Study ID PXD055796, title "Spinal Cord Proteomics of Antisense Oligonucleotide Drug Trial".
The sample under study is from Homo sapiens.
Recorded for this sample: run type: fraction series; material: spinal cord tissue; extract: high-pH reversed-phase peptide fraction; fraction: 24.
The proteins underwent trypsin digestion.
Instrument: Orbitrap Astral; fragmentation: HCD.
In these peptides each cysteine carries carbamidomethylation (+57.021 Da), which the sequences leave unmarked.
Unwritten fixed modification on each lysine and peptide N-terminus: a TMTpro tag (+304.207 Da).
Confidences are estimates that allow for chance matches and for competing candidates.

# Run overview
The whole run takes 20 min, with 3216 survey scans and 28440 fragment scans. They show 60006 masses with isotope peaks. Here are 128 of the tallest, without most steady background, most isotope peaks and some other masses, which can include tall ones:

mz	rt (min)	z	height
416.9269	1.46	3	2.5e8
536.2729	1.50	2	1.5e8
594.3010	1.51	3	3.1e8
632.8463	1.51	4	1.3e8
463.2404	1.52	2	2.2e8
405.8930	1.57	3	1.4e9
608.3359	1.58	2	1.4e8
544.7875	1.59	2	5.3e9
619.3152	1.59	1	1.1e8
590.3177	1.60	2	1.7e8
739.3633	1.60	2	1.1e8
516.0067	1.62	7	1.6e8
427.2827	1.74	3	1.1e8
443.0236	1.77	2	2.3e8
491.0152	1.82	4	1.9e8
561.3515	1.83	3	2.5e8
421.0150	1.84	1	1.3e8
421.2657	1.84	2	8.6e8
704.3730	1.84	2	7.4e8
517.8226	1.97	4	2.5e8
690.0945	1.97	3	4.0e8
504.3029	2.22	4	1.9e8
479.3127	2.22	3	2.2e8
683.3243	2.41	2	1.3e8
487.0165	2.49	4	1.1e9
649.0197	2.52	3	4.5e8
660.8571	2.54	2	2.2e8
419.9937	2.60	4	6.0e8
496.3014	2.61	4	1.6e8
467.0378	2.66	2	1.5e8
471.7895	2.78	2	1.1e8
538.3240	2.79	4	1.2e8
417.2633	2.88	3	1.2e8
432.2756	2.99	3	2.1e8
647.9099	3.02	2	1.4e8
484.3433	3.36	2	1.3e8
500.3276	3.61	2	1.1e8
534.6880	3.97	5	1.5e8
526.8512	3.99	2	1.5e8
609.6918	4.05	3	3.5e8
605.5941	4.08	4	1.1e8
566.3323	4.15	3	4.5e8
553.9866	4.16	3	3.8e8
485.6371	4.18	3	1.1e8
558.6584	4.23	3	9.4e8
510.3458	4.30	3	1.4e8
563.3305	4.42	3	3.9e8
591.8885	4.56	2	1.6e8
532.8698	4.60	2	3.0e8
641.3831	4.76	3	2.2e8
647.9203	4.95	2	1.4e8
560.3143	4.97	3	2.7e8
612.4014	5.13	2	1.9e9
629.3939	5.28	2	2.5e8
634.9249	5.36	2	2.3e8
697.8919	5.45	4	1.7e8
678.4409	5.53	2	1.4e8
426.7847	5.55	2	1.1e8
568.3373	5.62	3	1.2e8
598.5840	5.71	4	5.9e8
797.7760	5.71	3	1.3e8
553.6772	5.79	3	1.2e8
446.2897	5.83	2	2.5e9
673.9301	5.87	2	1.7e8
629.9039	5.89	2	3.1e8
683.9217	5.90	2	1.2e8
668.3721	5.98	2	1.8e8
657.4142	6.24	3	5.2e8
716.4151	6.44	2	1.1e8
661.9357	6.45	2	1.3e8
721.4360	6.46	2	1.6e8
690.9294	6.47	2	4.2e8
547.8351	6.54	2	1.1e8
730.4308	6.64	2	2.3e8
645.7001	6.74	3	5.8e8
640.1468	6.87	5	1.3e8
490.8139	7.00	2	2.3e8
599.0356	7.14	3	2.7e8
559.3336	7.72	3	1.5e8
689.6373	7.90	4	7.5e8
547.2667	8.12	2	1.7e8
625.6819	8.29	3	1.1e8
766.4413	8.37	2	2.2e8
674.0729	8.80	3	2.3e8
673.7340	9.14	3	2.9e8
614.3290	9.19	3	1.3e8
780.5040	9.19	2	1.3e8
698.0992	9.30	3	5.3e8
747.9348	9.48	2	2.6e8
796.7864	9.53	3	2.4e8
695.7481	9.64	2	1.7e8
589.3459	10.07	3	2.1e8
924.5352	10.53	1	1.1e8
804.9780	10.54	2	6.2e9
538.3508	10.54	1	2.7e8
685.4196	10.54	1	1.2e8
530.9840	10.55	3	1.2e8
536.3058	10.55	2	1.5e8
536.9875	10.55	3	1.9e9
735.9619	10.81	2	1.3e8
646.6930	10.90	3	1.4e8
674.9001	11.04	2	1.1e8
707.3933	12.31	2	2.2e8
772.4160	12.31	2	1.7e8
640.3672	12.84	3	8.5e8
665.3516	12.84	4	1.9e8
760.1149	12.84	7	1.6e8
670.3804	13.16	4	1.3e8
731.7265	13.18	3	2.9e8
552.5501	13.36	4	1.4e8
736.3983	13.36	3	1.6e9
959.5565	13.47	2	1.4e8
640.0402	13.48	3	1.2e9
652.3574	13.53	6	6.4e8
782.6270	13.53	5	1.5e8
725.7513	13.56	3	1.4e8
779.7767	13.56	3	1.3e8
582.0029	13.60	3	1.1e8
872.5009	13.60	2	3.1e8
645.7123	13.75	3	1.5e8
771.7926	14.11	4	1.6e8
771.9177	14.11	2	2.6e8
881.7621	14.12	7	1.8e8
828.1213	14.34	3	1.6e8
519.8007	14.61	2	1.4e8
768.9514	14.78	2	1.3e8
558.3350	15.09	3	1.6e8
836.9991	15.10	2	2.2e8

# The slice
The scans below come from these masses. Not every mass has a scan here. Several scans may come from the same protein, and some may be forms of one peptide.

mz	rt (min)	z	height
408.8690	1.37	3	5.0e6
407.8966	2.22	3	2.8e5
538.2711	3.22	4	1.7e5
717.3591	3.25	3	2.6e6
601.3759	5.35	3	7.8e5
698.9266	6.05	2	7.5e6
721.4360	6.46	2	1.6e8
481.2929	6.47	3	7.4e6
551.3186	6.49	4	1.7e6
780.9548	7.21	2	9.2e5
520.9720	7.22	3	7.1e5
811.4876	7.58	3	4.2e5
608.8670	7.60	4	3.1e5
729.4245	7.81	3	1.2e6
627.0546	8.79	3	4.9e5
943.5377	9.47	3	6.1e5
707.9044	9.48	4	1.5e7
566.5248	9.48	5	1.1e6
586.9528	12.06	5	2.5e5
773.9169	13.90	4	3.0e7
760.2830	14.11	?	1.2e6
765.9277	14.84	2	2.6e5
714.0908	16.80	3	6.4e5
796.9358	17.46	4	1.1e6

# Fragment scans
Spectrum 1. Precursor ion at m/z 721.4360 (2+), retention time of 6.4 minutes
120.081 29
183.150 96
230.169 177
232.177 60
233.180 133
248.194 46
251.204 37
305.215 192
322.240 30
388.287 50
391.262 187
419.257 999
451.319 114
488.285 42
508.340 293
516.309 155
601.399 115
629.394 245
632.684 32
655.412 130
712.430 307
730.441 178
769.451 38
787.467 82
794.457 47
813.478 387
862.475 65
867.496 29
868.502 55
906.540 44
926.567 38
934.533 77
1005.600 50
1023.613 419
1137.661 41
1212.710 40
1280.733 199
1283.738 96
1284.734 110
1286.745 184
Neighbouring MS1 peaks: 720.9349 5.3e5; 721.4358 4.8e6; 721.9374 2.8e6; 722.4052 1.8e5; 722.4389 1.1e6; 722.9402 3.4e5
Fragment matches: {"immonium F": 120.081, "whole tag": 305.215, "a1": 391.262, "b1": 419.257, "y1": 451.319, "y2": 508.340, "b2": 516.309, "a3": 601.399, "b3": 629.394, "y3": 655.412, "y4": 712.430, "b4": 730.441, "b5-H2O": 769.451, "b5": 787.467, "y5": 813.478, "a6": 906.540, "y6": 926.567, "b6": 934.533, "y7-H2O": 1005.600, "y7": 1023.613}
Top candidate: NPITGFGK
Confidence in the match: almost certain, 99%

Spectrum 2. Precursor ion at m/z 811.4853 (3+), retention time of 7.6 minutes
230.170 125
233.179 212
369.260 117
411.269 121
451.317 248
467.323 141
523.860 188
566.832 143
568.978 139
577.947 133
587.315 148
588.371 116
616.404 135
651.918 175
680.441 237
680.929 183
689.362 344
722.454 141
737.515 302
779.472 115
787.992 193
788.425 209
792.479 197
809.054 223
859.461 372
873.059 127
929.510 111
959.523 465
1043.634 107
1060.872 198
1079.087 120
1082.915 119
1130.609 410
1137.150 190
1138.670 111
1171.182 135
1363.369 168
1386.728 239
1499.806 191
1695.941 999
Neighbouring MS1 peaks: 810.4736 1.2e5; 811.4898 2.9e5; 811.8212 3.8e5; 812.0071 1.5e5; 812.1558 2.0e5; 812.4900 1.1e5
Fragment matches: {"b1(2+)": 369.260, "b3(2+)": 467.323, "b4(2+)": 523.860, "b6(2+)": 616.404, "b7(2+)": 651.918, "b8(2+)": 680.441, "y7": 689.362, "b9-NH3(2+)": 722.454, "b1": 737.515, "y8": 788.425, "y9": 859.461, "y12": 1130.609, "y15": 1386.728, "y16": 1499.806, "y18": 1695.941}
Top candidate: KPVLGQAGTLAVGTEGGLR
Confidence in the match: almost certain, 99%

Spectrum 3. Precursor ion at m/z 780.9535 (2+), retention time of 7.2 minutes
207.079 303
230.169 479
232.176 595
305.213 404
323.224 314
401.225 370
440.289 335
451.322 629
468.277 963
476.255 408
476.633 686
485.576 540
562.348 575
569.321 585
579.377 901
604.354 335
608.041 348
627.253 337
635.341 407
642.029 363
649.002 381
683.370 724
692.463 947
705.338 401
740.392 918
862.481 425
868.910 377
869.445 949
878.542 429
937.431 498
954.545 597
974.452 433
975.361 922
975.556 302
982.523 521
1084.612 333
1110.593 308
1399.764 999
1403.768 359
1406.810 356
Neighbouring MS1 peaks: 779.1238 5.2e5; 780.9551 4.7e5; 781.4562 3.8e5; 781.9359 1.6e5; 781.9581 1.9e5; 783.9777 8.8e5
Fragment matches: {"whole tag": 305.213, "a1": 440.289, "y1": 451.322, "b1": 468.277, "y2-NH3": 562.348, "b2": 569.321, "y2": 579.377, "b3": 683.370, "y3": 692.463, "b4": 869.445, "y4": 878.542, "y5-NH3": 975.556, "b5": 982.523, "b6": 1110.593}
Top candidate: YTNWIQK
Confidence in the match: almost certain, 99%

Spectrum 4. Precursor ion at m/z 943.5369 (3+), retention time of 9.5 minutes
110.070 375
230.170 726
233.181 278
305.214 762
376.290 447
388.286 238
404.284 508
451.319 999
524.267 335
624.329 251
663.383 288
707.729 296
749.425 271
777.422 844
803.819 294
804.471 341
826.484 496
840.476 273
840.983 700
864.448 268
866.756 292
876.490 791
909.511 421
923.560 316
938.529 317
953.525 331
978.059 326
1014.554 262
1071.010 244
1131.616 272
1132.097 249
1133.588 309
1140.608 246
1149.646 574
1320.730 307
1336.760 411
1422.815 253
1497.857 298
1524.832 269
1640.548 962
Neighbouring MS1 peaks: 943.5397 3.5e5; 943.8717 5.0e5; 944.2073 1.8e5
Fragment matches: {"immonium H": 110.070, "whole tag": 305.214, "a1": 376.290, "b1": 404.284, "y1": 451.319, "b8(2+)": 624.329, "b3": 663.383, "a4": 749.425, "b4": 777.422, "internal HSFK": 804.471, "b9(2+)": 840.476, "b5": 876.490, "y5": 923.560, "b11(2+)": 953.525, "y7": 1149.646}
Top candidate: VCVNVHSFKPEELMVK
Confidence in the match: almost certain, 99%

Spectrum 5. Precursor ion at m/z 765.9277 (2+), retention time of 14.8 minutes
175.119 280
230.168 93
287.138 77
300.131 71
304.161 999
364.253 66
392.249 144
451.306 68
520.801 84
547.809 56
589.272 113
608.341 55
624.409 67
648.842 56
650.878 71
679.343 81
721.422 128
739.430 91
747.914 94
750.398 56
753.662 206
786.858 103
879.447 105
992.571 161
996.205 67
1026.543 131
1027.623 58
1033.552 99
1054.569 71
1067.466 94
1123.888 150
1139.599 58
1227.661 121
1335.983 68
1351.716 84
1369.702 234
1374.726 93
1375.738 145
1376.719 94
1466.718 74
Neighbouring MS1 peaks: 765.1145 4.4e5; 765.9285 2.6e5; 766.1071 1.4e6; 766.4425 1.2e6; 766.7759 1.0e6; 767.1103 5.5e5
Fragment matches: {"y1": 175.119, "y2-NH3": 287.138, "y2": 304.161, "a1": 364.253, "b1": 392.249, "a3": 624.409, "y5": 679.343, "b4-H2O": 721.422, "b4": 739.430, "y7": 879.447, "y9": 1139.599}
Top candidate: SFLSLFLDER
Confidence in the match: almost certain, 99%

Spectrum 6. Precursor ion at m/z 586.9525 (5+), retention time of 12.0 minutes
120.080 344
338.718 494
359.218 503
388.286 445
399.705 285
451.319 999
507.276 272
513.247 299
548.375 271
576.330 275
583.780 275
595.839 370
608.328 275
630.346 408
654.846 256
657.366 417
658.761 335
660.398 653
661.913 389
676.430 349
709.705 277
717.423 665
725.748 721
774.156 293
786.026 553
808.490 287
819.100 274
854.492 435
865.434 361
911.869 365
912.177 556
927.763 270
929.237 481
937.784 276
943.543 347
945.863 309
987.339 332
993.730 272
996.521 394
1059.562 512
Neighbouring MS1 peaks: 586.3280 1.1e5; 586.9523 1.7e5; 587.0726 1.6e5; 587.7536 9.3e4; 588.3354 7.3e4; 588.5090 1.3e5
Fragment matches: {"y3(2+)": 338.718, "y1": 451.319, "y6(2+)": 661.913, "y3": 676.430, "b4": 808.490}
Top candidate: YIINTADISTVIVDKPQK
Confidence in the match: about even, 60%

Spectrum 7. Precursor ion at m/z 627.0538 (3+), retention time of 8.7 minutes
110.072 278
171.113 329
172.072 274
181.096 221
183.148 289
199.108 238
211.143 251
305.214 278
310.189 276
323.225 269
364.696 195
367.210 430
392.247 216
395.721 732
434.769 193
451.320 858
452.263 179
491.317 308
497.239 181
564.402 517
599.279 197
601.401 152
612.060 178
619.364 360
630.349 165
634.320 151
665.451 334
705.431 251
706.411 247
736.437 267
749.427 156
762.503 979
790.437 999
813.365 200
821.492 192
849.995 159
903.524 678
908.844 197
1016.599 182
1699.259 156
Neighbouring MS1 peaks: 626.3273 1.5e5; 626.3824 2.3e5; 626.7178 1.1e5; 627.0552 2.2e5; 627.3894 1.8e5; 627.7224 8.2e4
Fragment matches: {"internal GL": 171.113, "internal NG": 172.072, "internal TP-H2O": 181.096, "internal TP": 199.108, "whole tag": 305.214, "b1": 392.247, "y1": 451.320, "b2": 491.317, "y2": 564.402, "y3": 665.451, "y4": 762.503, "b5": 790.437, "b6": 903.524, "b7": 1016.599}
Top candidate: SVQNGLLTPTLK
Confidence in the match: almost certain, 99%

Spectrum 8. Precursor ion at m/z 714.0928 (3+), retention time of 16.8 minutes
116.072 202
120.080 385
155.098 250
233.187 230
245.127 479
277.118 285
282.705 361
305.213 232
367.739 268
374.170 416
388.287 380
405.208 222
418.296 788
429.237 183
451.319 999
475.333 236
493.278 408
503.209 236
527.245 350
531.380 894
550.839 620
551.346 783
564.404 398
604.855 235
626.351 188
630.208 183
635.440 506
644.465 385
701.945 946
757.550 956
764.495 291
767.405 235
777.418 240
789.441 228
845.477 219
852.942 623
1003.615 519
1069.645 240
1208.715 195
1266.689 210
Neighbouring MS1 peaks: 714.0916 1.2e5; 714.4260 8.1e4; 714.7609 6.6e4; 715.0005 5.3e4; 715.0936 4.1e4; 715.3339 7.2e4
Fragment matches: {"immonium F": 120.080, "internal PF": 245.127, "internal FE": 277.118, "y2(2+)": 282.705, "whole tag": 305.213, "internal PFE": 374.170, "b1": 418.296, "y1": 451.319, "internal PFEE": 503.209, "b2": 531.380, "y2": 564.404, "y3": 635.440, "b3": 644.465, "b4": 757.550, "b6": 1003.615}
Top candidate: LIILMDPFEEALK
Confidence in the match: almost certain, 99%

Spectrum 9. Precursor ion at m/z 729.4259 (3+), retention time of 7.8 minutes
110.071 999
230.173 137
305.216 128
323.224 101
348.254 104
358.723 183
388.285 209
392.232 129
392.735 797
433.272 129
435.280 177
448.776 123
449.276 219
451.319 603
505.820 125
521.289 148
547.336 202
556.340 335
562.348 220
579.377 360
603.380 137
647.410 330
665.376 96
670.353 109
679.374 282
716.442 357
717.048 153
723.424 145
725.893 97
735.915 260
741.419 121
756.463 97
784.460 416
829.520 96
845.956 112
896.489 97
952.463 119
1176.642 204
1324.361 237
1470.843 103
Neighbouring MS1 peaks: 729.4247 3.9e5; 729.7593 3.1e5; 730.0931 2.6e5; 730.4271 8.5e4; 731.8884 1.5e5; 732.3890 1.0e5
Fragment matches: {"immonium H": 110.071, "whole tag": 305.216, "a1": 348.254, "y3(2+)": 358.723, "b5(2+)": 392.735, "b2": 433.272, "b6(2+)": 449.276, "y1": 451.319, "b7(2+)": 505.820, "b8-H2O(2+)": 547.336, "b8(2+)": 556.340, "y2-NH3": 562.348, "y2": 579.377, "b4": 647.410, "b10(2+)": 679.374, "y3": 716.442, "precursor-H2O(3+)": 723.424, "b11(2+)": 735.915, "a5": 756.463, "b5": 784.460, "y4": 829.520, "y7": 1176.642, "b11": 1470.843}
Top candidate: AGLTHIITMDLHQK
Confidence in the match: more likely than not, 80%
Also possible: AGLTHLITMDLHQK, less likely, 15%
The I/L forms fit the peaks equally well.

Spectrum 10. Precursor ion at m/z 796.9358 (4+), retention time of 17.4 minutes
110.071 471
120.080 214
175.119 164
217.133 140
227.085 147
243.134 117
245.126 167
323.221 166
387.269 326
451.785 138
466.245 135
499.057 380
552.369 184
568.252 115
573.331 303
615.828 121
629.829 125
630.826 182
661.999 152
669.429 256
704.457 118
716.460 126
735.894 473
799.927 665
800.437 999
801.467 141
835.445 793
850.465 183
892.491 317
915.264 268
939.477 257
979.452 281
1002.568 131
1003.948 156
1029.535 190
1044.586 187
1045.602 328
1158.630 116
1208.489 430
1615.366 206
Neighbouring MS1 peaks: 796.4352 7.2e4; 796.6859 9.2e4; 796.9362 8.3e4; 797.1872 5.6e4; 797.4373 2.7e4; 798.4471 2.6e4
Fragment matches: {"immonium H": 110.071, "y1": 175.119, "y14(2+)": 892.491}
Top candidate: SRPSTYYELLGVHPGASTEEVKR
Confidence in the match: about even, 55%

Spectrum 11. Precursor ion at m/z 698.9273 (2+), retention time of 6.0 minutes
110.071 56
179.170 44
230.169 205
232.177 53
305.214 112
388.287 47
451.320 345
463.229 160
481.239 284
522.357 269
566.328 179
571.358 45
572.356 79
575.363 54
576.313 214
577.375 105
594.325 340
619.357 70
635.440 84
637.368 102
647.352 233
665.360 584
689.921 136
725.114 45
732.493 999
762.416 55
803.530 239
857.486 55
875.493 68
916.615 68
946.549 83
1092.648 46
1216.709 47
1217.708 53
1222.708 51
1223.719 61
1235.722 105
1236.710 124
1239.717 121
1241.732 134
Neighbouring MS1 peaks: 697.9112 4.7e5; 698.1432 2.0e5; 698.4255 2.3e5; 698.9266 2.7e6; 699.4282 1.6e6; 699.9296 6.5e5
Fragment matches: {"whole tag": 305.214, "y1": 451.320, "a3": 566.328, "b3-H2O": 576.313, "b3": 594.325, "y3": 635.440, "a4": 637.368, "b4-H2O": 647.352, "b4": 665.360, "precursor-H2O(2+)": 689.921, "y4": 732.493, "b5": 762.416, "y5": 803.530}
Top candidate: M(+15.99)AAAPALK
Confidence in the match: more likely than not, 80%
Also possible: M(+15.99)AAAPLAK, less likely, 15%
The order of two neighbouring residues is in doubt.

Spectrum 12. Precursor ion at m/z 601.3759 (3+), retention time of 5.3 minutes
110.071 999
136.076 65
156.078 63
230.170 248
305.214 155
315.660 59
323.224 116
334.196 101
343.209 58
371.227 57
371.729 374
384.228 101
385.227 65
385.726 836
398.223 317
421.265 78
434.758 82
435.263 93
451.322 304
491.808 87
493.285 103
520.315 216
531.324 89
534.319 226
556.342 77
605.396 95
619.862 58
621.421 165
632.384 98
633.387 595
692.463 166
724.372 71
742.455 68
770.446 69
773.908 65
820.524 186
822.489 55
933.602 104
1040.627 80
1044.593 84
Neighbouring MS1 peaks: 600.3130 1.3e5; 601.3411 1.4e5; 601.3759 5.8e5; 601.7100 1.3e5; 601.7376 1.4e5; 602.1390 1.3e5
Fragment matches: {"immonium H": 110.071, "whole tag": 305.214, "b4(2+)": 385.726, "b5(2+)": 435.263, "y1": 451.322, "b6(2+)": 491.808, "b7(2+)": 520.315, "b2": 534.319, "a3": 605.396, "b10(2+)": 619.862, "y3": 621.421, "b3": 633.387, "y4": 692.463, "a4": 742.455, "b4": 770.446, "y6": 820.524, "y7": 933.602}
Top candidate: TQVHVLGAAGLK
Confidence in the match: almost certain, 99%

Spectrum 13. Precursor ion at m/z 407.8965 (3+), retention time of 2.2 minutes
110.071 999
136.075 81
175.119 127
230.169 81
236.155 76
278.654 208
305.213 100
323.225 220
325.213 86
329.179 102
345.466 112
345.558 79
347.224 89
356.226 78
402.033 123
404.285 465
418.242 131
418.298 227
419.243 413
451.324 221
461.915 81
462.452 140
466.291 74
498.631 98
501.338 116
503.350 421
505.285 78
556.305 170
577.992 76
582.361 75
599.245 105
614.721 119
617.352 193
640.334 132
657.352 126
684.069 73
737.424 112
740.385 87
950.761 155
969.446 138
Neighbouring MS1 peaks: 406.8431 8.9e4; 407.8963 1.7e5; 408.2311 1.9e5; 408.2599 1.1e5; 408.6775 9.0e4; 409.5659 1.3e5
Fragment matches: {"immonium H": 110.071, "y1": 175.119, "y4(2+)": 278.654, "whole tag": 305.213, "y5(2+)": 329.179, "b1": 418.298, "y3": 419.243, "b2-CH4SO": 501.338, "y4": 556.305, "y5-NH3": 640.334, "y5": 657.352, "y6-CH4SO": 740.385}
Top candidate: IM(+15.99)THLMR
Confidence in the match: almost certain, 98%

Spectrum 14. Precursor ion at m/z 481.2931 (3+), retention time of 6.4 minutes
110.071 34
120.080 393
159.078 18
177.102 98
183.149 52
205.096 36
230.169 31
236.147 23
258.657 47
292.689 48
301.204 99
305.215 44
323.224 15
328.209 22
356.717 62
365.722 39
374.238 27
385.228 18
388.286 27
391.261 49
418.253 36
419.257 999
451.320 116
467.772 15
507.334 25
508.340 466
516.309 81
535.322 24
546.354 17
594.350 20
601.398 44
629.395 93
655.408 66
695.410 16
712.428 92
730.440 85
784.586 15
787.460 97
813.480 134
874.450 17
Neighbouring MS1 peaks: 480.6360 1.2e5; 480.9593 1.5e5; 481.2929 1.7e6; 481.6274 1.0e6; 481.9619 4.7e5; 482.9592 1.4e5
The same neutral mass as scan 1, in a different charge state and at about the same time. The peaks in common include that scan's b3, b4, b5, y1, y2, y3, y4 and y5.
Fragment matches: {"immonium F": 120.080, "internal TG": 159.078, "internal GF-CO": 177.102, "internal GF": 205.096, "whole tag": 305.215, "y3(2+)": 328.209, "y4(2+)": 356.717, "a1": 391.261, "b1": 419.257, "y1": 451.320, "y2": 508.340, "b2": 516.309, "a3": 601.398, "b3": 629.395, "y3": 655.408, "y4-NH3": 695.410, "y4": 712.428, "b4": 730.440, "b5": 787.460, "y5": 813.480}
Top candidate: NPITGFGK
Confidence in the match: almost certain, 99%

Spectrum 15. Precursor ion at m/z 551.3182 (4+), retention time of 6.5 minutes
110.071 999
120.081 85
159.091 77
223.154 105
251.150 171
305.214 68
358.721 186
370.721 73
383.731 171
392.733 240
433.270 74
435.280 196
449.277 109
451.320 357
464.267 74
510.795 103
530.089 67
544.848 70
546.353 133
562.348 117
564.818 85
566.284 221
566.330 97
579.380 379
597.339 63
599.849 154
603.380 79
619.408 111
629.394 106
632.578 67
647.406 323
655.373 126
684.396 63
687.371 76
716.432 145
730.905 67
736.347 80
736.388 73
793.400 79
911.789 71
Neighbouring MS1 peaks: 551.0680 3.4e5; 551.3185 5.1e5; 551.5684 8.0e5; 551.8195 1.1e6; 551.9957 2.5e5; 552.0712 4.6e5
Fragment matches: {"immonium H": 110.071, "internal HI-CO": 223.154, "internal HI": 251.150, "whole tag": 305.214, "y3(2+)": 358.721, "b5-H2O(2+)": 383.731, "b5(2+)": 392.733, "b2": 433.270, "b6(2+)": 449.277, "y1": 451.320, "y5-NH3(2+)": 464.267, "b3": 546.353, "y2-NH3": 562.348, "y2": 579.380, "a4": 619.408, "b4-H2O": 629.394, "b4": 647.406, "b10(2+)": 687.371, "y3": 716.432}
Top candidate: AGLTHIITM(+15.99)DLHQK
Confidence in the match: more likely than not, 80%
Also possible: AGLTHLITM(+15.99)DLHQK, less likely, 15%
The I/L forms fit the peaks equally well.

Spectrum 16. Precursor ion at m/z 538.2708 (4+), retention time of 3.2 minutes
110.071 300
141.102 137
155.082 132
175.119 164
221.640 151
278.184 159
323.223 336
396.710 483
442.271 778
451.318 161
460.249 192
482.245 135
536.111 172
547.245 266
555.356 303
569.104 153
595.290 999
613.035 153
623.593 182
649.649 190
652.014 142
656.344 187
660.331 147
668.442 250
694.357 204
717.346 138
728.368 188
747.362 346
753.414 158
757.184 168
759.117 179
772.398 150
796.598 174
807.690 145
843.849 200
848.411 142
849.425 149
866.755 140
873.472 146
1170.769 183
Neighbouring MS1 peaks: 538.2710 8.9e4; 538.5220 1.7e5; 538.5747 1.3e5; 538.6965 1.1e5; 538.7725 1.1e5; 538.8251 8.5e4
Fragment matches: {"y1": 175.119, "b4(2+)": 396.710, "y4": 547.245, "b9(2+)": 595.290, "y5": 660.331, "y6": 747.362, "y7": 848.411, "b5": 849.425}
Top candidate: RESDGAPGDLTSLENER
Confidence in the match: almost certain, 99%

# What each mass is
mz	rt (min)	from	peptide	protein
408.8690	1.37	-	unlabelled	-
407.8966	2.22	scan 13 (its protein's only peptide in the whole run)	IM(+15.99)THLMR	MAP3K7 (rests on one peptide)
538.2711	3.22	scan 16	RESDGAPGDLTSLENER	SORBS1
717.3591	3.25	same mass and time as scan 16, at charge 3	RESDGAPGDLTSLENER	SORBS1
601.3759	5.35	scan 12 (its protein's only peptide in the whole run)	TQVHVLGAAGLK	CAPN5 (rests on one peptide)
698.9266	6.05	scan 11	M(+15.99)AAAPALK (uncertain)	MAN2C1, if the peptide is right
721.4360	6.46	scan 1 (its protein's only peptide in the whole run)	NPITGFGK	FHL1 (or a close relative) (rests on one peptide)
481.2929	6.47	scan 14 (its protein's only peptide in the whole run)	NPITGFGK	FHL1 (or a close relative) (rests on one peptide)
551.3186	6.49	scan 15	AGLTHIITM(+15.99)DLHQK (I or L uncertain)	PRPSAP1 (or a close relative)
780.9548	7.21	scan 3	YTNWIQK	KLK6
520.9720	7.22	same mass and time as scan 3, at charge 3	YTNWIQK	KLK6
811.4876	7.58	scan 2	KPVLGQAGTLAVGTEGGLR	MAN2C1
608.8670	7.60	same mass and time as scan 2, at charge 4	KPVLGQAGTLAVGTEGGLR	MAN2C1
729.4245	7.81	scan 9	AGLTHIITMDLHQK (I or L uncertain)	PRPSAP1 (or a close relative)
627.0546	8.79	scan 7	SVQNGLLTPTLK	ACSL6
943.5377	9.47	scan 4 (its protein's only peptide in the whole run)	VCVNVHSFKPEELMVK	HSPB8 (rests on one peptide)
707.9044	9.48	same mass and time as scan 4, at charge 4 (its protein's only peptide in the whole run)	VCVNVHSFKPEELMVK	HSPB8 (rests on one peptide)
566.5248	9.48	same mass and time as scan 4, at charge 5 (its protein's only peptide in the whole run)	VCVNVHSFKPEELMVK	HSPB8 (rests on one peptide)
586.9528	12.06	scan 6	YIINTADISTVIVDKPQK (uncertain)	ACSL6, if the peptide is right
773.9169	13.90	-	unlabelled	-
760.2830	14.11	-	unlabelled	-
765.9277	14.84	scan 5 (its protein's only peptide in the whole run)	SFLSLFLDER	DOLK (rests on one peptide)
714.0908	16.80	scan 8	LIILMDPFEEALK	ACSL6
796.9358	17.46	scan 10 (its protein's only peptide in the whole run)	SRPSTYYELLGVHPGASTEEVKR (uncertain)	DNAJC4, if the peptide is right (rests on one peptide)

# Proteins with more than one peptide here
- Scans 7 and 8: 2 peptides of Long-chain-fatty-acid--CoA ligase 6 (ACSL6, Q9UKU0). These scans cover residues 223-235 and 664-675 of its 697 residues. Scan 6 may belong here too.